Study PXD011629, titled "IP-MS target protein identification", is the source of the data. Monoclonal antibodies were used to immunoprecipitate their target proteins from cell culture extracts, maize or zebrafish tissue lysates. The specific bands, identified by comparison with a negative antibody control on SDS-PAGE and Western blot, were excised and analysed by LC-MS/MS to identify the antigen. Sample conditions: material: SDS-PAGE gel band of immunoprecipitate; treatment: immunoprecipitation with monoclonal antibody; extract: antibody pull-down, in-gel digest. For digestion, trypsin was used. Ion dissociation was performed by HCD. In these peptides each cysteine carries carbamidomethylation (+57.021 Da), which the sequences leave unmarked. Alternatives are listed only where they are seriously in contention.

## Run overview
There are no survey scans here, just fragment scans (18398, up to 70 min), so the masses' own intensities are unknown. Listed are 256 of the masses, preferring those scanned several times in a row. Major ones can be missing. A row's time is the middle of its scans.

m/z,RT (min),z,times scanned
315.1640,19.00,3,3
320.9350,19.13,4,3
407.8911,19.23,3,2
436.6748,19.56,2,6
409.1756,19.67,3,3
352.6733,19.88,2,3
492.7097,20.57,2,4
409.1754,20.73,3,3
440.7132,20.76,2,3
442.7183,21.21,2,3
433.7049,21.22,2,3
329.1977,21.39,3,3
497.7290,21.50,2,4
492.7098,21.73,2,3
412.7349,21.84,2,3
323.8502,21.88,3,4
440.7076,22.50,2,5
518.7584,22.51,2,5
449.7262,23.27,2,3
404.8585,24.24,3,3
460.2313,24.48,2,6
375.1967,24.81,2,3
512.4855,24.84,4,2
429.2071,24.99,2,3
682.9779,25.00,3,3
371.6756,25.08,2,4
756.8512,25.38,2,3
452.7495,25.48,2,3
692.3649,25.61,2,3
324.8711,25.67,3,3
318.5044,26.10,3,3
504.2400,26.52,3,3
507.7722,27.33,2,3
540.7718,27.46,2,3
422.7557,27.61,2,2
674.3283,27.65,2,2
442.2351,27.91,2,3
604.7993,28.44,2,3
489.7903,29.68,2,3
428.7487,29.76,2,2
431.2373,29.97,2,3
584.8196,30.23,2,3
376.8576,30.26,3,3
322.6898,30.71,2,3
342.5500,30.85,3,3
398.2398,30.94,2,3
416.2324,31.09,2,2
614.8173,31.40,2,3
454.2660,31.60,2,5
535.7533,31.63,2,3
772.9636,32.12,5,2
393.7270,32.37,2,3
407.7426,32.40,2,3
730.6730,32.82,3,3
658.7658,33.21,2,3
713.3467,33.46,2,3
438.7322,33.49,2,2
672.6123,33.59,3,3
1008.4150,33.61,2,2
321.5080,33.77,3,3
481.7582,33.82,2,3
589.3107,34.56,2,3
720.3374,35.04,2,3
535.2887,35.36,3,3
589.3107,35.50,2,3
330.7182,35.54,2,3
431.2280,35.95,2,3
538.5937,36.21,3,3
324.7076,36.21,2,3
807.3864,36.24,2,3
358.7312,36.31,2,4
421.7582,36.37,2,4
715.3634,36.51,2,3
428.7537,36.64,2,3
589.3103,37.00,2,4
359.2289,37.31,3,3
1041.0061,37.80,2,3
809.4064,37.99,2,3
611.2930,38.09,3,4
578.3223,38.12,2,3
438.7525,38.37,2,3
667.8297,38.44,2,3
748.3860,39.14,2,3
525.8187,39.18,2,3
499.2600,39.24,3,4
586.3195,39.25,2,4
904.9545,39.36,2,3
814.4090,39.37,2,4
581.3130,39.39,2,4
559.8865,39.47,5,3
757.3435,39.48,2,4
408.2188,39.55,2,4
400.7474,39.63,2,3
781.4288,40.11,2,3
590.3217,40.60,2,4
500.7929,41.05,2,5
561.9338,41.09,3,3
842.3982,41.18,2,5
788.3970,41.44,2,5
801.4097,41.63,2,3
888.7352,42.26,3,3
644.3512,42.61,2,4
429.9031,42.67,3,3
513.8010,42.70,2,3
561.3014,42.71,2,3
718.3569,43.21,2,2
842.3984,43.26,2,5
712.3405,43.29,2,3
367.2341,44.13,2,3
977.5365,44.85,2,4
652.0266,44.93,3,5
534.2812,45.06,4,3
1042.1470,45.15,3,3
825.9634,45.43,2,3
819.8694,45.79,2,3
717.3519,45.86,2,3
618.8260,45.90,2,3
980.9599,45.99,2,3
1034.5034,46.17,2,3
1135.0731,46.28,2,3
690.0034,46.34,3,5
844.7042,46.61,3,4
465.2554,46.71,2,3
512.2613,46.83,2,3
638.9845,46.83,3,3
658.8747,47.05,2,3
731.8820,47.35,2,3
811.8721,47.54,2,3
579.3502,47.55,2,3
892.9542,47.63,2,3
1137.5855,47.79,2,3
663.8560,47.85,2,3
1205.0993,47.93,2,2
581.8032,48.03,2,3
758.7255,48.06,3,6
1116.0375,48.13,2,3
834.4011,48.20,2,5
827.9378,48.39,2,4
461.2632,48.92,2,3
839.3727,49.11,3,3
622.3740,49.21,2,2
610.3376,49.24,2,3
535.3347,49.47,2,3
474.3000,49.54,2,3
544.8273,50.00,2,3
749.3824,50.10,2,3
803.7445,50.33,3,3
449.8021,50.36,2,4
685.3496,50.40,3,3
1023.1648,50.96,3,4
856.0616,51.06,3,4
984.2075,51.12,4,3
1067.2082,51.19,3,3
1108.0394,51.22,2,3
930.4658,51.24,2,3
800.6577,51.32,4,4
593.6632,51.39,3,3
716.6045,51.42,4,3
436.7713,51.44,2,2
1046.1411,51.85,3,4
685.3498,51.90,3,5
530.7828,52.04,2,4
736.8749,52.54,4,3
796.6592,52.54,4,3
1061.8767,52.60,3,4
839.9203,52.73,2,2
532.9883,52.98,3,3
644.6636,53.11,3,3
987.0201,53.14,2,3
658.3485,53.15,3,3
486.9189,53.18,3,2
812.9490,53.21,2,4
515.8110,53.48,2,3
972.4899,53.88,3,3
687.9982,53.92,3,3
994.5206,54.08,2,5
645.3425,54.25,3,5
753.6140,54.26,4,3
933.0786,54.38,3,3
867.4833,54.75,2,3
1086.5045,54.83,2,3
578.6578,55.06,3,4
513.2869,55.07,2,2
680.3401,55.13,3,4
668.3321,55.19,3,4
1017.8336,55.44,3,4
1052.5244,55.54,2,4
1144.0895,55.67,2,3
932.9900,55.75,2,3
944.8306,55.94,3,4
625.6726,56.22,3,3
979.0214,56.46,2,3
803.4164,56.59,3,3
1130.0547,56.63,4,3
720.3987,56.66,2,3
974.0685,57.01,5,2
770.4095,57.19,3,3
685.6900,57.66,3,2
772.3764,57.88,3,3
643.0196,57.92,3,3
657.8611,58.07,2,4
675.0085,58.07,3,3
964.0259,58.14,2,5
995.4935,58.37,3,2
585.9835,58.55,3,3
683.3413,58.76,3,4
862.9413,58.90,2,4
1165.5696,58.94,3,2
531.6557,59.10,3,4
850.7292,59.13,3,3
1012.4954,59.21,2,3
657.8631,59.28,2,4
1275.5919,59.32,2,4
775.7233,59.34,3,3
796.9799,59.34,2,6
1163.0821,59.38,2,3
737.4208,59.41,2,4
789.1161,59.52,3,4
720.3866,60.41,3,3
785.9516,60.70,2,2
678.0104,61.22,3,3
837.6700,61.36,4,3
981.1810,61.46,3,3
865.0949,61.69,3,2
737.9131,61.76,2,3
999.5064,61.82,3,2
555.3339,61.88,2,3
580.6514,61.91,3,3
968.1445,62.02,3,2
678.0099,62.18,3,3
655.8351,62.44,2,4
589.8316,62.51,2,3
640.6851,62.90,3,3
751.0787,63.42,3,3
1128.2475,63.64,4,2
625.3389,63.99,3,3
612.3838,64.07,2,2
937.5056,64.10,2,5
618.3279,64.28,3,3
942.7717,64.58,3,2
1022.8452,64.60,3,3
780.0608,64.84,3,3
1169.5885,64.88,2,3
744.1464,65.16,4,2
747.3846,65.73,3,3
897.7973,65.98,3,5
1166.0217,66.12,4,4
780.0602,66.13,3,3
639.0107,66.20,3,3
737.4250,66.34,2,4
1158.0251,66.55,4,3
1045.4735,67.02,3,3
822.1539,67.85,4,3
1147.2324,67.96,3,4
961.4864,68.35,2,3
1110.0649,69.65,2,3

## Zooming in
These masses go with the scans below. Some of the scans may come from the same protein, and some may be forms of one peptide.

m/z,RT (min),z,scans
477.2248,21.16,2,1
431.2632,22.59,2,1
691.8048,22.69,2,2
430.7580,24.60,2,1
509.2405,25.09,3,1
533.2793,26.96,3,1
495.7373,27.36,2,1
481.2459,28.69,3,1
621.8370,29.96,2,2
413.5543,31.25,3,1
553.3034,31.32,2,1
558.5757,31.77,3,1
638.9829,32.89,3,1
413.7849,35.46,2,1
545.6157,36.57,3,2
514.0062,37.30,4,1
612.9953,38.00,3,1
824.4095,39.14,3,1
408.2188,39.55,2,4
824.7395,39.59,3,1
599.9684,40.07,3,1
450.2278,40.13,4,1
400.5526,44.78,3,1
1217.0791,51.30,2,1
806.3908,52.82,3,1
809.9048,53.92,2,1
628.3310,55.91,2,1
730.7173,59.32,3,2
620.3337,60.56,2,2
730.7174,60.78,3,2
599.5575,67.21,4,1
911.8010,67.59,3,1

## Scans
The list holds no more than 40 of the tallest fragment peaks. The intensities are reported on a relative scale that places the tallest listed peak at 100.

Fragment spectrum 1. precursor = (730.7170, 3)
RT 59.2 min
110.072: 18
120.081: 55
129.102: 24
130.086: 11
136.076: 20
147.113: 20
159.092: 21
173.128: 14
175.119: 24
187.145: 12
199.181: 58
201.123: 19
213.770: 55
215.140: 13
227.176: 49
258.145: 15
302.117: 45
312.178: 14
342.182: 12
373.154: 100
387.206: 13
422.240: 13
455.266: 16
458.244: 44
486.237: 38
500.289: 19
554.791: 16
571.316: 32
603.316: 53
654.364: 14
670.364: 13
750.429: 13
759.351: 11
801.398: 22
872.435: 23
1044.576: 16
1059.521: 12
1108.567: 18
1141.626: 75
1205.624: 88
Top candidate: ILMAAPGM(ox)AIPPFIM(ox)NTLEK
Assignment confidence: 0.90
Protein: Sideroflexin-1 (SFXN1, Q9H9B4, Homo sapiens)
Identified fragments: 120.081 = immonium F, 129.102 = y1-H2O, 130.086 = y1-NH3, 147.113 = y1, 187.145 = TL-CO internal, 199.181 = a2, 215.140 = TL internal, 227.176 = b2, 258.145 = y2-H2O, 302.117 = PGM(ox) internal, 342.182 = PPF internal, 373.154 = APGM(ox) internal, 387.206 = LMAA internal, 455.266 = IPPF internal, 486.237 = PGM(ox)AI internal, 500.289 = b5, 554.791 = y9^2, 571.316 = y10-CH4SO^2, 603.316 = y10^2, 654.364 = b7, 801.398 = b8, 872.435 = b9, 1044.576 = y9-CH4SO, 1108.567 = y9, 1141.626 = y10-CH4SO, 1205.624 = y10

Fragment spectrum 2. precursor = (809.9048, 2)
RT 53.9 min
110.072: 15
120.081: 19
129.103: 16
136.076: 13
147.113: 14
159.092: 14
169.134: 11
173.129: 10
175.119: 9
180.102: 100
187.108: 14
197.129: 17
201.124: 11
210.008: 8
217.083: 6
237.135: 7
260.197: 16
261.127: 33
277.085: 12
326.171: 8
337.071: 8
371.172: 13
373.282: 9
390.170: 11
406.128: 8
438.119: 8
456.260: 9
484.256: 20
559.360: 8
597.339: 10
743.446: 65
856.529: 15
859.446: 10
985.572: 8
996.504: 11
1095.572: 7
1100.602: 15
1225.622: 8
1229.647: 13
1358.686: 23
Top candidate: LM(ox)EEDELPSWIIK
Assignment confidence: 0.50
Other candidates: LM(ox)EEDELPSWILK (prob. 0.50)
Protein: SWI/SNF-related matrix-associated actin-dependent regulator of chromatin subfamily A member 4 (SMARCA4, P51532, Homo sapiens) (or a close relative)
Identified fragments, assuming the first: 129.103 = y1-H2O, 147.113 = y1, 159.092 = immonium W, 197.129 = b2-CH4SO, 260.197 = y2, 261.127 = b2, 326.171 = b3-CH4SO, 371.172 = PSW internal, 373.282 = y3, 390.170 = b3, 406.128 = M(ox)EE internal, 484.256 = LPSW internal, 559.360 = y4, 597.339 = PSWII internal, 743.446 = y6, 856.529 = y7, 985.572 = y8, 1100.602 = y9, 1229.647 = y10, 1358.686 = y11

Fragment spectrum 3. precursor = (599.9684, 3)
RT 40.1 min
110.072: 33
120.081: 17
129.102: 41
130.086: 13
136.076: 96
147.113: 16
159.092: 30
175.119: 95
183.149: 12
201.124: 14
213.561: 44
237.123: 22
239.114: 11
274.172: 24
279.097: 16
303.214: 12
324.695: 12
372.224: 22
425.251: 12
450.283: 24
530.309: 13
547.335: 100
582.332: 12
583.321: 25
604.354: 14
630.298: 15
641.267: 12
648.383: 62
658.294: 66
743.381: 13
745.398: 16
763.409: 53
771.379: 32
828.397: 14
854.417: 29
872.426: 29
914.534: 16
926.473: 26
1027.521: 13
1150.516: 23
Top candidate: WGREEITYDTPFKR
Assignment confidence: 0.99
Protein: Galectin-8 (LGALS8, O00214, Homo sapiens)
Identified fragments: 120.081 = immonium F, 136.076 = immonium Y, 159.092 = immonium W, 175.119 = y1, 274.172 = y4^2, 279.097 = YD internal, 303.214 = y2, 324.695 = y5^2, 450.283 = y3, 530.309 = y4-NH3, 547.335 = y4, 630.298 = a5, 641.267 = b5-NH3, 648.383 = y5, 658.294 = b5, 743.381 = a6, 745.398 = y6-H2O, 763.409 = y6, 771.379 = b6, 854.417 = b7-H2O, 872.426 = b7, 926.473 = y7, 1027.521 = y8, 1150.516 = b9

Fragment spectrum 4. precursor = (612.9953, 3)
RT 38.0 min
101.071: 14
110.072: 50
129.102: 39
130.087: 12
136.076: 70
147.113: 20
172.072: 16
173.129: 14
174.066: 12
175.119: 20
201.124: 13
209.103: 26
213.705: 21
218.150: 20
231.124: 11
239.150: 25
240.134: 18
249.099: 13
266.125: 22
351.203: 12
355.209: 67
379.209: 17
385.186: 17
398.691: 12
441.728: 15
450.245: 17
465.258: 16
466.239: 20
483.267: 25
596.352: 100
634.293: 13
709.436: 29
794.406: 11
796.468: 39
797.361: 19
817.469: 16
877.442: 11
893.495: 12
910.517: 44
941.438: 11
Top candidate: QKHQEYLNSILQHAK
Assignment confidence: 0.99
Protein: SWI/SNF-related matrix-associated actin-dependent regulator of chromatin subfamily A member 4 (SMARCA4, P51532, Homo sapiens) (or a close relative)
Identified fragments: 101.071 = a1, 110.072 = immonium H, 129.102 = y1-H2O, 130.087 = y1-NH3, 136.076 = immonium Y, 147.113 = y1, 201.124 = y2-NH3, 209.103 = HA internal, 218.150 = y2, 239.150 = b2-H2O, 240.134 = b2-NH3, 266.125 = HQ internal, 355.209 = y3, 379.209 = LQH internal, 398.691 = b6-H2O^2, 450.245 = LQHA internal, 465.258 = y4-H2O, 466.239 = y4-NH3, 483.267 = y4, 596.352 = y5, 634.293 = b5-NH3, 709.436 = y6, 796.468 = y7, 797.361 = b6-NH3, 910.517 = y8

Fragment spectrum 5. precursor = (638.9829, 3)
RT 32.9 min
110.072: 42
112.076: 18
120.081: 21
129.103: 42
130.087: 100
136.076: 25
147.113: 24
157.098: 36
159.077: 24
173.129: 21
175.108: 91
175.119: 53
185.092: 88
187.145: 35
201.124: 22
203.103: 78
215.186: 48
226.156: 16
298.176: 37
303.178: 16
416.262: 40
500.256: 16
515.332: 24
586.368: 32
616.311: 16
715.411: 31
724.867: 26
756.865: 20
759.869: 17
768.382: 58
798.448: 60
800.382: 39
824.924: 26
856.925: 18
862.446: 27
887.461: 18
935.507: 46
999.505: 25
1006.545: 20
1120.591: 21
Top candidate: TTLSAEQNAHM(ox)EAVLQR
Assignment confidence: 0.99
Protein: Putative ribosome-binding factor A, mitochondrial (RBFA, Q8N0V3, Homo sapiens)
Identified fragments: 110.072 = immonium H, 159.077 = SA internal, 173.129 = LS-CO internal, 175.108 = a2, 175.119 = y1, 185.092 = b2-H2O, 201.124 = LS internal, 203.103 = b2, 298.176 = b3-H2O, 303.178 = y2, 416.262 = y3, 500.256 = y8^2, 515.332 = y4, 586.368 = y5, 715.411 = y6, 724.867 = y13-CH4SO^2, 756.865 = y13^2, 768.382 = y14-CH4SO^2, 798.448 = y7-CH4SO, 800.382 = y14^2, 824.924 = y15-CH4SO^2, 856.925 = y15^2, 862.446 = y7, 935.507 = y8-CH4SO, 999.505 = y8, 1006.545 = y9-CH4SO, 1120.591 = y10-CH4SO

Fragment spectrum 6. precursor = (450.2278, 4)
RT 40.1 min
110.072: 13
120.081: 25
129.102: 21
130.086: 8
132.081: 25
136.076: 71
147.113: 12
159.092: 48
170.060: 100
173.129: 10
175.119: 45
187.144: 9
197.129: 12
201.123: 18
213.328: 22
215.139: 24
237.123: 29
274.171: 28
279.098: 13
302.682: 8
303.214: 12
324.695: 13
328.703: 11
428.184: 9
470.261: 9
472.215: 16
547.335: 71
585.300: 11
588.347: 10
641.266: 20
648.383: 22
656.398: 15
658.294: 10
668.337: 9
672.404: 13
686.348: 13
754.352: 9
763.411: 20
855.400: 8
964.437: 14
The same neutral mass as scan 3, in a different charge state and at about the same time. Recurring here: that scan's b5, y1, y2, y4, y4^2, y5, y5^2 and y6.
Top candidate: WGREEITYDTPFKR
Assignment confidence: 0.90
Protein: Galectin-8 (LGALS8, O00214, Homo sapiens)
Identified fragments: 120.081 = immonium F, 136.076 = immonium Y, 159.092 = immonium W, 175.119 = y1, 187.144 = IT-CO internal, 197.129 = IT-H2O internal, 215.139 = IT internal, 274.171 = y4^2, 279.098 = YD internal, 303.214 = y2, 324.695 = y5^2, 472.215 = GREE internal, 547.335 = y4, 641.266 = b5-NH3, 648.383 = y5, 658.294 = b5, 754.352 = b6-NH3, 763.411 = y6, 855.400 = b7-NH3

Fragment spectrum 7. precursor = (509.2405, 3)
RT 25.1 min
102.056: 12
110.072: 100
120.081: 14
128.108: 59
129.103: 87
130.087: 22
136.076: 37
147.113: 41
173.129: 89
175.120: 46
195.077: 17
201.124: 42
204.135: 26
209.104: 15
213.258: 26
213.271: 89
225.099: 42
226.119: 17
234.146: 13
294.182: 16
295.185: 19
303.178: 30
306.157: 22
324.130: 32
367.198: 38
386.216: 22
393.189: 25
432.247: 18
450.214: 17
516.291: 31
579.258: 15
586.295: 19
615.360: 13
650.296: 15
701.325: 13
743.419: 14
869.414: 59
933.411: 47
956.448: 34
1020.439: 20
Top candidate: VTPAHSPADAEM(ox)GAR
Assignment confidence: 0.99
Protein: Valine--tRNA ligase, mitochondrial (VARS2, Q5ST30, Homo sapiens)
Identified fragments: 102.056 = immonium E, 110.072 = immonium H, 173.129 = a2, 175.120 = y1, 201.124 = b2, 303.178 = y3, 306.157 = PAH internal, 386.216 = y4-CH4SO, 393.189 = PAHS internal, 450.214 = y4, 579.258 = y5, 586.295 = y6-CH4SO, 650.296 = y6, 701.325 = y7-CH4SO, 869.414 = y9-CH4SO, 933.411 = y9, 956.448 = y10-CH4SO, 1020.439 = y10

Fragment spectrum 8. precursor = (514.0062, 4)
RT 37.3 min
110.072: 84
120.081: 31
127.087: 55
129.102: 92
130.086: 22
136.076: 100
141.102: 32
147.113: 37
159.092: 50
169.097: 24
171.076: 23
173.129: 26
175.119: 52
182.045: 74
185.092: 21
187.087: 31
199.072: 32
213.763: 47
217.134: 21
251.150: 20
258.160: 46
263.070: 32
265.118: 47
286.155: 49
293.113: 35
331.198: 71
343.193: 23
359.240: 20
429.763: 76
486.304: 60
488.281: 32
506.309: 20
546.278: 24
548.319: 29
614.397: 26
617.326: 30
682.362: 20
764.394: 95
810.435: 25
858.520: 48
Top candidate: VWYESPSLGSHSTYKPSK
Assignment confidence: 0.90
Protein: Putative ribosome-binding factor A, mitochondrial (RBFA, Q8N0V3, Homo sapiens)
Identified fragments: 110.072 = immonium H, 129.102 = y1-H2O, 130.086 = y1-NH3, 136.076 = immonium Y, 147.113 = y1, 159.092 = immonium W, 258.160 = a2, 286.155 = b2, 331.198 = y3, 546.278 = y10^2, 810.435 = y7

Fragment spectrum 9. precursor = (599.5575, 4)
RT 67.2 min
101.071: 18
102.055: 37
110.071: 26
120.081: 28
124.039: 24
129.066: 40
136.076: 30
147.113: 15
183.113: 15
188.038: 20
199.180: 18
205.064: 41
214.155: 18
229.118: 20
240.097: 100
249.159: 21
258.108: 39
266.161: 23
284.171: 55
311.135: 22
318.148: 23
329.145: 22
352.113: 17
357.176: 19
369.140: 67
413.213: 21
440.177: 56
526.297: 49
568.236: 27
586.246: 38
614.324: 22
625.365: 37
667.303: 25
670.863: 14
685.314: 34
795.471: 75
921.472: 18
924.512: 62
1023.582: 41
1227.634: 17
Top candidate: EQEAQVEQLLGM(ox)VEGLVLEHK
Assignment confidence: 0.99
Protein: GTPase IMAP family member 1 (GIMAP1, Q8WWP7, Homo sapiens)
Identified fragments: 101.071 = immonium Q, 102.055 = a1, 110.071 = immonium H, 147.113 = y1, 205.064 = GM(ox) internal, 229.118 = VE internal, 240.097 = b2-H2O, 258.108 = b2, 266.161 = y2-H2O, 284.171 = y2, 311.135 = QEA-H2O internal, 318.148 = LGM(ox) internal, 329.145 = QEA internal, 357.176 = QVE internal, 369.140 = b3-H2O, 413.213 = y3, 440.177 = b4-H2O, 526.297 = y4, 568.236 = b5-H2O, 586.246 = b5, 614.324 = y11^2, 625.365 = y5, 667.303 = b6-H2O, 670.863 = y12^2, 685.314 = b6, 795.471 = y7, 924.512 = y8, 1023.582 = y9, 1227.634 = y11

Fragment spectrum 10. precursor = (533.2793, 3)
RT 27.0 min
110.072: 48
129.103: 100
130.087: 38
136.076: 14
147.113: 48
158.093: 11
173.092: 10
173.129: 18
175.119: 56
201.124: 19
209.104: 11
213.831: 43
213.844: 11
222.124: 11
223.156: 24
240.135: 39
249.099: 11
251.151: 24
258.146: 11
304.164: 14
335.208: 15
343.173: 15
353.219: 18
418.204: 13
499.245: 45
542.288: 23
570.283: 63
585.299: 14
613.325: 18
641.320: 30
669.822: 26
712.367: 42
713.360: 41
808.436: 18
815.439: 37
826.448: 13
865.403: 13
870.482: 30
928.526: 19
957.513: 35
Top candidate: RMGPGAASGGERPNLK
Assignment confidence: 0.90
Protein: Ras-related protein Rab-1B (RAB1B, Q9H0U4, Homo sapiens)
Identified fragments: 129.103 = y1-H2O, 130.087 = y1-NH3, 147.113 = y1, 343.173 = GER internal, 499.245 = b5, 542.288 = a6, 570.283 = b6, 613.325 = a7, 641.320 = b7, 669.822 = b14^2, 712.367 = y15-H2O^2, 870.482 = y8, 957.513 = y9

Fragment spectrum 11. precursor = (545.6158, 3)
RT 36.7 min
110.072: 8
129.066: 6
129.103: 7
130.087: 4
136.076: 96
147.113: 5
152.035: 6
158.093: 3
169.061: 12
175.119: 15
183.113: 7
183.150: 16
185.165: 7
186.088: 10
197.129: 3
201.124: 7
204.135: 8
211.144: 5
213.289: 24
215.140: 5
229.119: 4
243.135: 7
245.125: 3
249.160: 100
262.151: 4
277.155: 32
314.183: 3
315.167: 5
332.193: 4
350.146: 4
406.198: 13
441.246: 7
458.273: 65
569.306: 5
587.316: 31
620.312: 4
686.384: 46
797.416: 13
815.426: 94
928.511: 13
Top candidate: GQPLPDHLQM(ox)AVQGK
Assignment confidence: 0.90
Protein: SWI/SNF-related matrix-associated actin-dependent regulator of chromatin subfamily A member 4 (SMARCA4, P51532, Homo sapiens)
Identified fragments: 110.072 = immonium H, 129.103 = y1-H2O, 130.087 = y1-NH3, 147.113 = y1, 158.093 = a2, 169.061 = b2-NH3, 186.088 = b2, 204.135 = y2, 314.183 = y3-H2O, 315.167 = y3-NH3, 332.193 = y3, 620.312 = y11^2

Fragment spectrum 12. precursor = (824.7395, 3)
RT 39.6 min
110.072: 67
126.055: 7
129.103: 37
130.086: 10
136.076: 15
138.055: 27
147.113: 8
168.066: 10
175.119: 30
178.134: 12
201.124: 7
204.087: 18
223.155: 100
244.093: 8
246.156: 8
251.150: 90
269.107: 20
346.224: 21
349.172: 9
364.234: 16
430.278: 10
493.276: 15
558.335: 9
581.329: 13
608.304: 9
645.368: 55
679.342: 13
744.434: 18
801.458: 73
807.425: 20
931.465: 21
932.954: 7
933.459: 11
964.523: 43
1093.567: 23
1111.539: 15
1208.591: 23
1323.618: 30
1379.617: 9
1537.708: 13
Top candidate: HIIEN(deam)AKQDVDDEYGVSQALAR
Assignment confidence: 0.99
Protein: SWI/SNF-related matrix-associated actin-dependent regulator of chromatin subfamily A member 4 (SMARCA4, P51532, Homo sapiens)
Identified fragments: 110.072 = immonium H, 136.076 = immonium Y, 175.119 = y1, 223.155 = a2, 244.093 = QD internal, 246.156 = y2, 251.150 = b2, 346.224 = b3-H2O, 364.234 = b3, 430.278 = y4, 493.276 = b4, 558.335 = y5, 608.304 = b5, 645.368 = y6, 679.342 = b6, 744.434 = y7, 801.458 = y8, 932.954 = y17^2, 933.459 = y17^2 M+1, 964.523 = y9, 1093.567 = y10, 1111.539 = y20^2, 1208.591 = y11, 1323.618 = y12, 1537.708 = y14

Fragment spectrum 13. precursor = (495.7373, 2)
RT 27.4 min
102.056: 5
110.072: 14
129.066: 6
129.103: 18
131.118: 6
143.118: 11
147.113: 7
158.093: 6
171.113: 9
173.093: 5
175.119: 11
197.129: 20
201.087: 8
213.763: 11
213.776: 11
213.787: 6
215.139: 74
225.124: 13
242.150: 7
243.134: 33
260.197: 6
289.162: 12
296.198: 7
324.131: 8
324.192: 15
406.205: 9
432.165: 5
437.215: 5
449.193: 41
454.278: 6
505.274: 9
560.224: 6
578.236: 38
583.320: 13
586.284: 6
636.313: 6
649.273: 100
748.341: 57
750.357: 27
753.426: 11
Top candidate: ELVAECGGR
Assignment confidence: 0.99
Protein: GTPase IMAP family member 1 (GIMAP1, Q8WWP7, Homo sapiens)
Identified fragments: 102.056 = a1, 143.118 = VA-CO internal, 158.093 = y1-NH3, 171.113 = VA internal, 173.093 = AE-CO internal, 175.119 = y1, 201.087 = AE internal, 215.139 = a2, 225.124 = b2-H2O, 243.134 = b2, 289.162 = y3, 324.192 = b3-H2O, 432.165 = y4-NH3, 449.193 = y4, 560.224 = y5-H2O, 578.236 = y5, 649.273 = y6, 748.341 = y7

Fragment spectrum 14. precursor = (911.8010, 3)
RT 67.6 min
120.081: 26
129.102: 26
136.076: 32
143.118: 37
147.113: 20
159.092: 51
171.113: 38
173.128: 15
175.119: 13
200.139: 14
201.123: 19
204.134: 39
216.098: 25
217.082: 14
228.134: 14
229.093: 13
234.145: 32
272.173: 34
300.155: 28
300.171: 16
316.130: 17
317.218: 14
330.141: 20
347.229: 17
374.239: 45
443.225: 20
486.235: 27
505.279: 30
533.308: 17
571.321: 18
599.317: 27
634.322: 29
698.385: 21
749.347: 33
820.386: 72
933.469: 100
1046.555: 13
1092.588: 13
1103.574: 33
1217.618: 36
Top candidate: GLEWLVSLYNNNLNGILADEMGLGK
Assignment confidence: 0.99
Protein: SWI/SNF-related matrix-associated actin-dependent regulator of chromatin subfamily A member 4 (SMARCA4, P51532, Homo sapiens)
Identified fragments: 129.102 = y1-H2O, 136.076 = immonium Y, 143.118 = a2, 147.113 = y1, 159.092 = immonium W, 171.113 = b2, 173.128 = SL-CO internal, 200.139 = NL-CO internal, 201.123 = SL internal, 204.134 = y2, 228.134 = NL internal, 229.093 = NN internal, 272.173 = WL-CO internal, 300.155 = b3, 300.171 = WL internal, 316.130 = EW internal, 317.218 = y3, 374.239 = y4, 486.235 = b4, 505.279 = y5, 571.321 = a5, 599.317 = b5, 634.322 = y6, 698.385 = b6, 749.347 = y7, 820.386 = y8, 933.469 = y9, 1046.555 = y10, 1103.574 = y11, 1217.618 = y12

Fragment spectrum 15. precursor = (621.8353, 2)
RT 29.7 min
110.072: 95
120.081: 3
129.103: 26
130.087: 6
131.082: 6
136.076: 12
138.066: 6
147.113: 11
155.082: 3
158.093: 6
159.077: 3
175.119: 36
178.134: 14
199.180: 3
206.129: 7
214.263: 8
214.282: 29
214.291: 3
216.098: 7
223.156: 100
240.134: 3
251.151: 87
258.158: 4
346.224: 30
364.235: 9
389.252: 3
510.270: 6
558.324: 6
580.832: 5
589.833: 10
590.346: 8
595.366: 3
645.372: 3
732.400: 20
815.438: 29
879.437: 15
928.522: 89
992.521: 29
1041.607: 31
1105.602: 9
Top candidate: HLLM(ox)SQQTLR
Assignment confidence: 0.99
Protein: Putative ribosome-binding factor A, mitochondrial (RBFA, Q8N0V3, Homo sapiens)
Identified fragments: 110.072 = immonium H, 158.093 = y1-NH3, 175.119 = y1, 216.098 = SQ internal, 223.156 = a2, 251.151 = b2, 346.224 = b3-H2O, 364.235 = b3, 389.252 = y3, 589.833 = p-CH4SO^2, 645.372 = y5, 732.400 = y6, 815.438 = y7-CH4SO, 879.437 = y7, 928.522 = y8-CH4SO, 992.521 = y8, 1041.607 = y9-CH4SO, 1105.602 = y9

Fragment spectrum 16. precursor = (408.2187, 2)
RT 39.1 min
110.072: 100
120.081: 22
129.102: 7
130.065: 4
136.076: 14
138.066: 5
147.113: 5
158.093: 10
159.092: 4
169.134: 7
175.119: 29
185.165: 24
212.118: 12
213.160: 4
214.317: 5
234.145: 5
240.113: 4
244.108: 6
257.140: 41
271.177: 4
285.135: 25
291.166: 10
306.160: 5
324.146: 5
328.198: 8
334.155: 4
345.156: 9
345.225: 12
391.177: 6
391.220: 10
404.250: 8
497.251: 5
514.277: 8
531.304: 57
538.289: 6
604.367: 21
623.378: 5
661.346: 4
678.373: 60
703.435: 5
Top candidate: not identified

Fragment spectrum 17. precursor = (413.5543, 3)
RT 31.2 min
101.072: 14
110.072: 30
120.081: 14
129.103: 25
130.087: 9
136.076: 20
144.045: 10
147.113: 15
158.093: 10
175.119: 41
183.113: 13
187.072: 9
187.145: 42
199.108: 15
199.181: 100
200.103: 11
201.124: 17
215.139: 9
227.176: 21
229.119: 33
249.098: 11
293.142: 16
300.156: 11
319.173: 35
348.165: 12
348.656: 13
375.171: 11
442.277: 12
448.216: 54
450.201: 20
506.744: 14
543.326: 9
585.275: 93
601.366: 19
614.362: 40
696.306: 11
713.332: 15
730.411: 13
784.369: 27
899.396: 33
Top candidate: ILLDAQHESGR
Assignment confidence: 0.99
Protein: BCL2/adenovirus E1B 19 kDa protein-interacting protein 3 (BNIP3, Q12983, Homo sapiens)
Identified fragments: 101.072 = immonium Q, 110.072 = immonium H, 158.093 = y1-NH3, 175.119 = y1, 187.072 = DA internal, 199.181 = a2, 200.103 = AQ internal, 201.124 = LD-CO internal, 227.176 = b2, 229.119 = LD internal, 293.142 = y5^2, 300.156 = LDA internal, 319.173 = y3, 348.165 = y6-H2O^2, 348.656 = y6-NH3^2, 448.216 = y4, 450.201 = y8^2, 506.744 = y9^2, 585.275 = y5, 696.306 = y6-NH3, 713.332 = y6, 784.369 = y7, 899.396 = y8

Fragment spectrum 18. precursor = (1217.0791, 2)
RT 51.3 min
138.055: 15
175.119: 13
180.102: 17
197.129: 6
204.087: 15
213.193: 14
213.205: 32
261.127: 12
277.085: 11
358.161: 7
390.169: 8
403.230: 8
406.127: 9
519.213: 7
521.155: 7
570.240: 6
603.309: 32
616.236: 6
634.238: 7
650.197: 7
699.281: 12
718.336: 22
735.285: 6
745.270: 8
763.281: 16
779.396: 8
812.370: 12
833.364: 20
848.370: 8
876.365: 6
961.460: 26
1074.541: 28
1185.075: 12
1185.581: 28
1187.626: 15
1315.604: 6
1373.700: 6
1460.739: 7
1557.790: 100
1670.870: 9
Top candidate: LM(ox)EEDELPSWIIKDDAEVER
Assignment confidence: 0.50
Other candidates: LM(ox)EEDELPSWILKDDAEVER (prob. 0.50)
Protein: SWI/SNF-related matrix-associated actin-dependent regulator of chromatin subfamily A member 4 (SMARCA4, P51532, Homo sapiens) (or a close relative)
Identified fragments, assuming the first: 175.119 = y1, 197.129 = b2-CH4SO, 261.127 = b2, 277.085 = M(ox)E internal, 358.161 = DEL internal, 390.169 = b3, 403.230 = y3, 406.127 = M(ox)EE internal, 519.213 = b4, 521.155 = M(ox)EED internal, 570.240 = b5-CH4SO, 603.309 = y5, 634.238 = b5, 699.281 = b6-CH4SO, 718.336 = y6, 735.285 = a6, 745.270 = b6-H2O, 763.281 = b6, 779.396 = y13^2, 812.370 = b7-CH4SO, 833.364 = y7, 848.370 = a7, 876.365 = b7, 961.460 = y8, 1074.541 = y9, 1185.075 = p-CH4SO^2, 1185.581 = p-CH4SO^2 M+1, 1187.626 = y10, 1373.700 = y11, 1460.739 = y12, 1557.790 = y13, 1670.870 = y14

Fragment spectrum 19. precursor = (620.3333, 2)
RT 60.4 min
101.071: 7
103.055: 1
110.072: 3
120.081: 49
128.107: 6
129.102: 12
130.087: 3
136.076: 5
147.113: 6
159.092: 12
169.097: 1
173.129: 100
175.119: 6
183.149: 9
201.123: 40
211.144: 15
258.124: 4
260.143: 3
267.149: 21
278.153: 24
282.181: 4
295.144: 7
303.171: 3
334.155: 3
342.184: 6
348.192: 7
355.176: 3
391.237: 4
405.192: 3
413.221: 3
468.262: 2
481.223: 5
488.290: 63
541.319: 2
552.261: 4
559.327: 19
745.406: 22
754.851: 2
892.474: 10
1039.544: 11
Top candidate: TVFFWAPIMK
Assignment confidence: 0.99
Protein: Mitochondrial pyruvate carrier 2 (MPC2, O95563, Homo sapiens)
Identified fragments: 120.081 = immonium F, 129.102 = y1-H2O, 130.087 = y1-NH3, 147.113 = y1, 159.092 = immonium W, 169.097 = AP internal, 173.129 = a2, 183.149 = PI-CO internal, 201.123 = b2, 211.144 = PI internal, 258.124 = WA internal, 260.143 = y2-H2O, 267.149 = FF-CO internal, 278.153 = y2, 282.181 = API internal, 295.144 = FF internal, 334.155 = FW internal, 342.184 = PIM internal, 348.192 = b3, 355.176 = WAP internal, 391.237 = y3, 405.192 = FWA internal, 413.221 = APIM internal, 468.262 = WAPI internal, 481.223 = FFW internal, 488.290 = y4, 552.261 = FFWA internal, 559.327 = y5, 745.406 = y6, 892.474 = y7, 1039.544 = y8

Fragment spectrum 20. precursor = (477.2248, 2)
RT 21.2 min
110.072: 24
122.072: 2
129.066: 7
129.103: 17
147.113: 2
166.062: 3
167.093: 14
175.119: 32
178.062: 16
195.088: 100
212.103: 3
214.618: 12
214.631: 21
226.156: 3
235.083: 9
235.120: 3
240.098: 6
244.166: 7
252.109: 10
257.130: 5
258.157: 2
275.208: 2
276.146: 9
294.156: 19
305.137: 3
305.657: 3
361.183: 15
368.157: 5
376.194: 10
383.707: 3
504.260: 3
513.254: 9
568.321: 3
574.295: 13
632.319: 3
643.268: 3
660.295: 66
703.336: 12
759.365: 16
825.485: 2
Top candidate: GHVPSDADR
Assignment confidence: 0.95
Protein: Galectin-8 (LGALS8, O00214, Homo sapiens)
Identified fragments: 110.072 = immonium H, 167.093 = a2, 175.119 = y1, 195.088 = b2, 276.146 = b3-H2O, 294.156 = b3, 361.183 = y3, 643.268 = y6-NH3, 660.295 = y6, 759.365 = y7

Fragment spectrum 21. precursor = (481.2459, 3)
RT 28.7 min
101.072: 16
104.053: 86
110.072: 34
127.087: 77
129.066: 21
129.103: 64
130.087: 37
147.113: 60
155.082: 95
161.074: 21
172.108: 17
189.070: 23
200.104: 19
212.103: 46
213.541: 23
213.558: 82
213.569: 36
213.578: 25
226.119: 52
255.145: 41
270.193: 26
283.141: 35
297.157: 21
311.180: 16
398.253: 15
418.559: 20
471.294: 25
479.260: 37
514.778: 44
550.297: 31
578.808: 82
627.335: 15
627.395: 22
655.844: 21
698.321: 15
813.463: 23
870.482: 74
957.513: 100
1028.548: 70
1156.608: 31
Relative to scan 10, the neutral mass is about 156.10 Da lighter. Recurring here: scan 10's y1, y8 and y9.
Top candidate: MGPGAASGGERPNLK
Assignment confidence: 0.99
Protein: Ras-related protein Rab-1B (RAB1B, Q9H0U4, Homo sapiens) (or a close relative)
Identified fragments: 101.072 = GA-CO internal, 104.053 = immonium M, 127.087 = GP-CO internal, 129.066 = GA internal, 129.103 = y1-H2O, 130.087 = y1-NH3, 147.113 = y1, 155.082 = GP internal, 161.074 = a2, 189.070 = b2, 200.104 = GAA internal, 212.103 = PN internal, 226.119 = PGA internal, 283.141 = GPGA internal, 297.157 = PGAA internal, 418.559 = y13^3, 471.294 = y4, 479.260 = y9^2, 514.778 = y10^2, 550.297 = y11^2, 578.808 = y12^2, 627.335 = y13^2, 627.395 = y5, 655.844 = y14^2, 813.463 = y7, 870.482 = y8, 957.513 = y9, 1028.548 = y10, 1156.608 = y12

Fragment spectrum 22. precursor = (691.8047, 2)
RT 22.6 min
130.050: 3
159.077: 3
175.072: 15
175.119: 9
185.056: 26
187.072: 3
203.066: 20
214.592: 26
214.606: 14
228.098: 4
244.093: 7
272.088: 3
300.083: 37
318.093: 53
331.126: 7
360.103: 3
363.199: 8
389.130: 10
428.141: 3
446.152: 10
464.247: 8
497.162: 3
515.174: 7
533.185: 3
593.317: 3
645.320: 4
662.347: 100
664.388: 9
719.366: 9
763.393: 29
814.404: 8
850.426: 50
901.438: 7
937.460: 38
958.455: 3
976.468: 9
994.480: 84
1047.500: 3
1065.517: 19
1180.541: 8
Top candidate: DSDAGSSTPTTSTR
Assignment confidence: 0.99
Protein: SWI/SNF-related matrix-associated actin-dependent regulator of chromatin subfamily A member 4 (SMARCA4, P51532, Homo sapiens)
Identified fragments: 159.077 = DA-CO internal, 175.072 = a2, 175.119 = y1, 185.056 = b2-H2O, 187.072 = DA internal, 203.066 = b2, 244.093 = DAG internal, 300.083 = b3-H2O, 318.093 = b3, 331.126 = SDAG internal, 363.199 = y3, 389.130 = b4, 428.141 = b5-H2O, 446.152 = b5, 464.247 = y4, 515.174 = b6-H2O, 533.185 = b6, 645.320 = y6-NH3, 662.347 = y6, 763.393 = y7, 850.426 = y8, 937.460 = y9, 976.468 = y10-H2O, 994.480 = y10, 1047.500 = y11-H2O, 1065.517 = y11, 1180.541 = y12

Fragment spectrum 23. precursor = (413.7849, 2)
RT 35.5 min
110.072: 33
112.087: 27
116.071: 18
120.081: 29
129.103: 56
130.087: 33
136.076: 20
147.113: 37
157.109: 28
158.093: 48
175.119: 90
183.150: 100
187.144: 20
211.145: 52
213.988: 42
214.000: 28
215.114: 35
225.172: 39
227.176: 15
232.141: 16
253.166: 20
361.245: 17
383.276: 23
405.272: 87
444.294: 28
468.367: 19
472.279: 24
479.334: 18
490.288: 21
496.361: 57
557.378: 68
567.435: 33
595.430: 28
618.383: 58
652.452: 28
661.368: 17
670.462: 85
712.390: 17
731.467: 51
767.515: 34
Top candidate: RLILVGR
Assignment confidence: 0.99
Protein: GTPase IMAP family member 1 (GIMAP1, Q8WWP7, Homo sapiens)
Identified fragments: 112.087 = immonium R-NH3, 157.109 = y1-H2O, 158.093 = y1-NH3, 175.119 = y1, 215.114 = y2-NH3, 227.176 = LI internal, 232.141 = y2, 253.166 = b2-NH3, 383.276 = b3, 405.272 = p-NH3^2, 444.294 = y4, 468.367 = a4, 479.334 = b4-NH3, 496.361 = b4, 557.378 = y5, 567.435 = a5, 595.430 = b5, 652.452 = b6, 670.462 = y6

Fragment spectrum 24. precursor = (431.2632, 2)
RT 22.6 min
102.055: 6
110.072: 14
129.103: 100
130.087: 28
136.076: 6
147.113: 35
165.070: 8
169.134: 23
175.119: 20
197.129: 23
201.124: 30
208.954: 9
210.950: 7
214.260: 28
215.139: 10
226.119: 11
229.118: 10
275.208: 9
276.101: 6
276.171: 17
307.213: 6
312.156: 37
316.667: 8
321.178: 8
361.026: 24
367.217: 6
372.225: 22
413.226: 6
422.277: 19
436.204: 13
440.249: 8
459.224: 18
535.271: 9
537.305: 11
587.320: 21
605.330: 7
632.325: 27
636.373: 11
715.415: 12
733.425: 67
Top candidate: KPVDFKK
Assignment confidence: 0.99
Protein: SWI/SNF-related matrix-associated actin-dependent regulator of chromatin subfamily A member 4 (SMARCA4, P51532, Homo sapiens) (or a close relative)
Identified fragments: 129.103 = y1-H2O, 130.087 = y1-NH3, 147.113 = y1, 275.208 = y2, 307.213 = b3-H2O, 312.156 = PVD internal, 367.217 = y6^2, 422.277 = y3, 440.249 = b4, 459.224 = PVDF internal, 537.305 = y4, 587.320 = b5, 636.373 = y5, 715.415 = b6, 733.425 = y6

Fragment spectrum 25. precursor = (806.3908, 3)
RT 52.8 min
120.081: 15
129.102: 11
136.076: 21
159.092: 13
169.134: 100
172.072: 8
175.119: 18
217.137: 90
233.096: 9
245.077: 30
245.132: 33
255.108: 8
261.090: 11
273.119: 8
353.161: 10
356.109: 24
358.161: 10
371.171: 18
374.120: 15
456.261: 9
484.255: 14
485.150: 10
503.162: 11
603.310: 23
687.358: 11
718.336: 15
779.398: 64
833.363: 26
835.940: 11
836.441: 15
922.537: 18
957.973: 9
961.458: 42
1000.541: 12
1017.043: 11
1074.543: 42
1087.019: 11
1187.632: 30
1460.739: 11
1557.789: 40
Top candidate: LMEEDELPSWIIKDDAEVER
Assignment confidence: 0.50
Other candidates: LMEEDELPSWILKDDAEVER (prob. 0.50)
Protein: SWI/SNF-related matrix-associated actin-dependent regulator of chromatin subfamily A member 4 (SMARCA4, P51532, Homo sapiens) (or a close relative)
Identified fragments, assuming the first: 159.092 = immonium W, 175.119 = y1, 217.137 = a2, 233.096 = ME-CO internal, 245.077 = ED internal, 245.132 = b2, 261.090 = ME internal, 353.161 = PSW-H2O internal, 356.109 = EED-H2O internal, 358.161 = DEL internal, 371.171 = PSW internal, 374.120 = EED internal, 484.255 = LPSW internal, 503.162 = EEDE internal, 603.310 = y5, 687.358 = y11^2, 718.336 = y6, 779.398 = y13^2, 833.363 = y7, 835.940 = y14^2, 836.441 = y14^2 M+1, 957.973 = y16^2, 961.458 = y8, 1074.543 = y9, 1087.019 = y18^2, 1187.632 = y10, 1460.739 = y12, 1557.789 = y13

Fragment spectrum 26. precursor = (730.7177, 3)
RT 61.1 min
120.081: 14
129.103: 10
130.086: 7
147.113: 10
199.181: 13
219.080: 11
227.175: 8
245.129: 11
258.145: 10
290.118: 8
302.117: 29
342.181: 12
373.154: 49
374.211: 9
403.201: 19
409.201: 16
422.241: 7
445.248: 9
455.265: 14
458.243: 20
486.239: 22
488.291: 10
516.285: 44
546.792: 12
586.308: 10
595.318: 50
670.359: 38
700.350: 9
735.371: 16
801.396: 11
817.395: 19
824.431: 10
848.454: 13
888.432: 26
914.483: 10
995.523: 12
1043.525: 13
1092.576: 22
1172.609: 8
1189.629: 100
Top candidate: ILM(ox)AAPGM(ox)AIPPFIMNTLEK
Assignment confidence: 0.99
Protein: Sideroflexin-1 (SFXN1, Q9H9B4, Homo sapiens)
Identified fragments: 120.081 = immonium F, 129.103 = y1-H2O, 130.086 = y1-NH3, 147.113 = y1, 199.181 = a2, 219.080 = M(ox)A internal, 227.175 = b2, 245.129 = PF internal, 258.145 = y2-H2O, 290.118 = M(ox)AA internal, 302.117 = PGM(ox) internal, 342.181 = PPF internal, 373.154 = APGM(ox) internal, 374.211 = b3, 403.201 = LM(ox)AA internal, 445.248 = b4, 455.265 = IPPF internal, 486.239 = PGM(ox)AI internal, 488.291 = a5, 516.285 = b5, 546.792 = y9^2, 586.308 = y10-H2O^2, 595.318 = y10^2, 670.359 = b7, 700.350 = PPFIMN internal, 735.371 = y6, 817.395 = b8, 824.431 = b9-CH4SO, 848.454 = y7, 888.432 = b9, 995.523 = y8, 1092.576 = y9, 1172.609 = y10-NH3, 1189.629 = y10

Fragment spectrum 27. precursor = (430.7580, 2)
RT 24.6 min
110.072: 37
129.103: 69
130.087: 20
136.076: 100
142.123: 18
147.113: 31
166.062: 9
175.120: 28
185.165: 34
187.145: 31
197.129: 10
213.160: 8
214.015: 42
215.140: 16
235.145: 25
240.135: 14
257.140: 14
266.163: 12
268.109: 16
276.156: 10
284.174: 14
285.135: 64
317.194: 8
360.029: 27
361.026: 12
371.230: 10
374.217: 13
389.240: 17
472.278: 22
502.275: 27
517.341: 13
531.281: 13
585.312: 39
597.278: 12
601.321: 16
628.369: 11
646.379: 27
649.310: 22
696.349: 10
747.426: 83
Top candidate: ITEKLEK
Assignment confidence: 0.99
Protein: SWI/SNF-related matrix-associated actin-dependent regulator of chromatin subfamily A member 4 (SMARCA4, P51532, Homo sapiens)
Identified fragments: 129.103 = y1-H2O, 130.087 = y1-NH3, 147.113 = y1, 187.145 = a2, 197.129 = b2-H2O, 215.140 = b2, 276.156 = y2, 371.230 = y3-H2O, 374.217 = y6^2, 389.240 = y3, 472.278 = b4, 517.341 = y4, 628.369 = y5-H2O, 646.379 = y5, 747.426 = y6

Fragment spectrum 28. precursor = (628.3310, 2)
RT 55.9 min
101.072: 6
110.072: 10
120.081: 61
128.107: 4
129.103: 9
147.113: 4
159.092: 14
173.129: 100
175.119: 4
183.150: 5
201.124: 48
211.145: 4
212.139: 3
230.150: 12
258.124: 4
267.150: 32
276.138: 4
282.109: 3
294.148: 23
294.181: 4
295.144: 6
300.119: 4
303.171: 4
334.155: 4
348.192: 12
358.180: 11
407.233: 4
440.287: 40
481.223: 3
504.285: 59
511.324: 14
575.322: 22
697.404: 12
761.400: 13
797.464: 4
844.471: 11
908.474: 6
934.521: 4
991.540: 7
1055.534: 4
Relative to scan 19, this peptide measures about 16.00 Da heavier. Shared peaks include that scan's b2, b3 and y1. Shifted by that mass: that scan's y2 to 294.148, y3 to 407.233, y4 to 504.285, y5 to 575.322, y6 to 761.400.
Top candidate: TVFFWAPIM(ox)K
Assignment confidence: 0.99
Protein: Mitochondrial pyruvate carrier 2 (MPC2, O95563, Homo sapiens)
Identified fragments: 120.081 = immonium F, 129.103 = y1-H2O, 147.113 = y1, 159.092 = immonium W, 173.129 = a2, 183.150 = PI-CO internal, 201.124 = b2, 211.145 = PI internal, 230.150 = y2-CH4SO, 258.124 = WA internal, 267.150 = FF-CO internal, 276.138 = y2-H2O, 294.148 = y2, 295.144 = FF internal, 334.155 = FW internal, 348.192 = b3, 358.180 = PIM(ox) internal, 407.233 = y3, 440.287 = y4-CH4SO, 481.223 = FFW internal, 504.285 = y4, 511.324 = y5-CH4SO, 575.322 = y5, 697.404 = y6-CH4SO, 761.400 = y6, 844.471 = y7-CH4SO, 908.474 = y7, 991.540 = y8-CH4SO, 1055.534 = y8

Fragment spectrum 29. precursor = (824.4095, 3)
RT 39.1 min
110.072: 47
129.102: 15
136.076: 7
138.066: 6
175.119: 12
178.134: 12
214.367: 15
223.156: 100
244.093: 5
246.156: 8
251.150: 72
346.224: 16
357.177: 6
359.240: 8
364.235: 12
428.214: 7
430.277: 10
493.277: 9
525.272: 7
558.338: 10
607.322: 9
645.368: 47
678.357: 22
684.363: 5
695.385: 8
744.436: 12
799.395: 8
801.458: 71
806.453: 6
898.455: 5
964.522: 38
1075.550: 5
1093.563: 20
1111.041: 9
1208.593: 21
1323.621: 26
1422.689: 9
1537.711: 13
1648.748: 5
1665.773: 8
Against scan 12, this peptide measures about 0.99 Da lighter. Recurring here: scan 12's y6, y7, y8, y9, y10, y11, y12 and y14. Shifted by that mass, divided by the ion's charge: scan 12's b5 to 607.322, b6 to 678.357, y20^2 to 1111.041.
Top candidate: HIIENAKQDVDDEYGVSQALAR
Assignment confidence: 0.99
Protein: SWI/SNF-related matrix-associated actin-dependent regulator of chromatin subfamily A member 4 (SMARCA4, P51532, Homo sapiens)
Identified fragments: 110.072 = immonium H, 136.076 = immonium Y, 175.119 = y1, 223.156 = a2, 244.093 = EN internal, 246.156 = y2, 251.150 = b2, 346.224 = b3-H2O, 357.177 = IEN internal, 359.240 = y3, 364.235 = b3, 428.214 = IENA internal, 430.277 = y4, 493.277 = b4, 525.272 = b9^2, 558.338 = y5, 607.322 = b5, 645.368 = y6, 678.357 = b6, 744.436 = y7, 801.458 = y8, 806.453 = b7, 964.522 = y9, 1075.550 = y10-H2O, 1093.563 = y10, 1111.041 = y20^2, 1208.593 = y11, 1323.621 = y12, 1422.689 = y13, 1537.711 = y14, 1648.748 = y15-NH3, 1665.773 = y15

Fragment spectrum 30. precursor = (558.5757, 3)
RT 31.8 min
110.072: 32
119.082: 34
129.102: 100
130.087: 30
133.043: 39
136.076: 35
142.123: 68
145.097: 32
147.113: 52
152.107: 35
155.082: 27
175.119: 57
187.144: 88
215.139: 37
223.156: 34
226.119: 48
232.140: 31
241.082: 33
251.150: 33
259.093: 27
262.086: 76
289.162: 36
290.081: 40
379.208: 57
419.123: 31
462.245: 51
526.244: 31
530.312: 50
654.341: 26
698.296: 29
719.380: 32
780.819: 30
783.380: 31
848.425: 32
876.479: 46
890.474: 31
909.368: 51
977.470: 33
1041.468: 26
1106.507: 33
Top candidate: LTCEEEEEKM(ox)FGR
Assignment confidence: 0.99
Protein: SWI/SNF-related matrix-associated actin-dependent regulator of chromatin subfamily A member 4 (SMARCA4, P51532, Homo sapiens)
Identified fragments: 133.043 = immonium C(cam), 175.119 = y1, 187.144 = a2, 215.139 = b2, 232.140 = y2, 379.208 = y3, 419.123 = CEE internal, 462.245 = y4-CH4SO, 526.244 = y4, 654.341 = y5, 719.380 = y6-CH4SO, 780.819 = y12^2, 783.380 = y6, 848.425 = y7-CH4SO, 977.470 = y8-CH4SO, 1041.468 = y8, 1106.507 = y9-CH4SO

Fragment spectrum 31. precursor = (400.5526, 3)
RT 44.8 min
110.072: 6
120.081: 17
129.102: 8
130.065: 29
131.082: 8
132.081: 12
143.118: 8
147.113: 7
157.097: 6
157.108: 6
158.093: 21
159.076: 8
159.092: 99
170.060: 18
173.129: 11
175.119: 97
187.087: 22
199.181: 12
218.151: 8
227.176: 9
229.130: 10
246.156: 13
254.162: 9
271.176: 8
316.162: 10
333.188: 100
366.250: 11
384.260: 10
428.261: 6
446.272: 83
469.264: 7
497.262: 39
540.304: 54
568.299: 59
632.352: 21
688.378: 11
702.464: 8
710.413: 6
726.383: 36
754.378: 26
Top candidate: RPWGAWLSAR
Assignment confidence: 0.99
Protein: GTPase IMAP family member 1 (GIMAP1, Q8WWP7, Homo sapiens)
Identified fragments: 131.082 = SA-CO internal, 157.108 = y1-H2O, 158.093 = y1-NH3, 159.076 = SA internal, 159.092 = immonium W, 175.119 = y1, 229.130 = y2-NH3, 246.156 = y2, 254.162 = b2, 316.162 = y3-NH3, 333.188 = y3, 428.261 = y4-H2O, 446.272 = y4, 469.264 = a4, 497.262 = b4, 540.304 = a5, 568.299 = b5, 632.352 = y5, 726.383 = a6, 754.378 = b6

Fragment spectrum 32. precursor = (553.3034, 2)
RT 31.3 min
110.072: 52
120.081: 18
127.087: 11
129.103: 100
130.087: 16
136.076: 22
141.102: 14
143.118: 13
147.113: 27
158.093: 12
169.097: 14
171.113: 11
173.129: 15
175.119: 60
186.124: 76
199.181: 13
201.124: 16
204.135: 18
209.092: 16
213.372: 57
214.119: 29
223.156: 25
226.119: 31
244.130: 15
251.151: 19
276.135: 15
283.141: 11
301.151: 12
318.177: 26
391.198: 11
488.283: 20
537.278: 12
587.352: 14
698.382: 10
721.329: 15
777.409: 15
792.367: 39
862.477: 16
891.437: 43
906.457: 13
Top candidate: DKFQVAVNGK
Assignment confidence: 0.99
Protein: Galectin-8 (LGALS8, O00214, Homo sapiens)
Identified fragments: 120.081 = immonium F, 129.103 = y1-H2O, 130.087 = y1-NH3, 147.113 = y1, 186.124 = y2-H2O, 204.135 = y2, 226.119 = b2-H2O, 244.130 = b2, 301.151 = y3-NH3, 318.177 = y3, 391.198 = b3, 488.283 = y5, 587.352 = y6, 698.382 = y7-NH3, 862.477 = y8

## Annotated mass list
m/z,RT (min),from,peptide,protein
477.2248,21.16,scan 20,GHVPSDADR,LGALS8
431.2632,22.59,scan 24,KPVDFKK,SMARCA4 (or a close relative)
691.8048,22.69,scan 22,DSDAGSSTPTTSTR,SMARCA4
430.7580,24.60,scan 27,ITEKLEK,SMARCA4
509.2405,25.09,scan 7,VTPAHSPADAEM(ox)GAR,VARS2
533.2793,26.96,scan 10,RMGPGAASGGERPNLK,RAB1B
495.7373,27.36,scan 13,ELVAECGGR,GIMAP1
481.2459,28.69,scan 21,MGPGAASGGERPNLK,RAB1B (or a close relative)
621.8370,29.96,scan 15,HLLM(ox)SQQTLR,RBFA
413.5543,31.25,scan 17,ILLDAQHESGR,BNIP3
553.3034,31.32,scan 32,DKFQVAVNGK,LGALS8
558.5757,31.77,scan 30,LTCEEEEEKM(ox)FGR,SMARCA4
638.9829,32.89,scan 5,TTLSAEQNAHM(ox)EAVLQR,RBFA
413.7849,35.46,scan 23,RLILVGR,GIMAP1
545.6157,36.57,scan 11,GQPLPDHLQM(ox)AVQGK,SMARCA4
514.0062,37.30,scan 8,VWYESPSLGSHSTYKPSK,RBFA
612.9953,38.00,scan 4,QKHQEYLNSILQHAK,SMARCA4 (or a close relative)
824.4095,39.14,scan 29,HIIENAKQDVDDEYGVSQALAR,SMARCA4
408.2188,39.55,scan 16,not assigned,-
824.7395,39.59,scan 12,HIIEN(deam)AKQDVDDEYGVSQALAR,SMARCA4
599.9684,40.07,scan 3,WGREEITYDTPFKR,LGALS8
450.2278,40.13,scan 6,WGREEITYDTPFKR,LGALS8
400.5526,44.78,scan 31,RPWGAWLSAR,GIMAP1
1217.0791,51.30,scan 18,LM(ox)EEDELPSWIIKDDAEVER (I or L uncertain),SMARCA4 (or a close relative)
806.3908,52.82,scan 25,LMEEDELPSWIIKDDAEVER (I or L uncertain),SMARCA4 (or a close relative)
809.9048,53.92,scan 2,LM(ox)EEDELPSWIIK (I or L uncertain),SMARCA4 (or a close relative)
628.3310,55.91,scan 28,TVFFWAPIM(ox)K,MPC2
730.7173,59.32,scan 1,ILMAAPGM(ox)AIPPFIM(ox)NTLEK,SFXN1
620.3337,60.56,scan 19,TVFFWAPIMK,MPC2
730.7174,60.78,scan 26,ILM(ox)AAPGM(ox)AIPPFIMNTLEK,SFXN1
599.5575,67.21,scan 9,EQEAQVEQLLGM(ox)VEGLVLEHK,GIMAP1
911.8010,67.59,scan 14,GLEWLVSLYNNNLNGILADEMGLGK,SMARCA4

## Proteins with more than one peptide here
- Scans 2, 4, 11, 12, 14, 18, 22, 24, 25, 27, 29 and 30: 10 peptides of SWI/SNF-related matrix-associated actin-dependent regulator of chromatin subfamily A member 4 (SMARCA4, P51532, Homo sapiens). These scans cover residues 193-207, 452-458, 470-484, 705-726, 761-785, 1337-1369, 1416-1429 and 1503-1509 of its 1647 residues. 4 of the peptides could also come from a close relative.
- Scans 3, 6, 20 and 32: 3 peptides of Galectin-8 (LGALS8, O00214, Homo sapiens). These scans cover residues 37-45, 86-99 and 112-121 of its 317 residues.
- Scans 5, 8 and 15: 3 peptides of Putative ribosome-binding factor A, mitochondrial (RBFA, Q8N0V3, Homo sapiens). These scans cover residues 56-73, 142-158 and 165-174 of its 343 residues.
- Scans 9, 13, 23 and 31: 4 peptides of GTPase IMAP family member 1 (GIMAP1, Q8WWP7, Homo sapiens). These scans cover residues 29-35, 176-184, 196-216 and 254-263 of its 306 residues.
- Scans 10 and 21: 2 peptides of Ras-related protein Rab-1B (RAB1B, Q9H0U4, Homo sapiens). These scans cover residues 172-187 of its 201 residues. 1 of the peptides could also come from a close relative.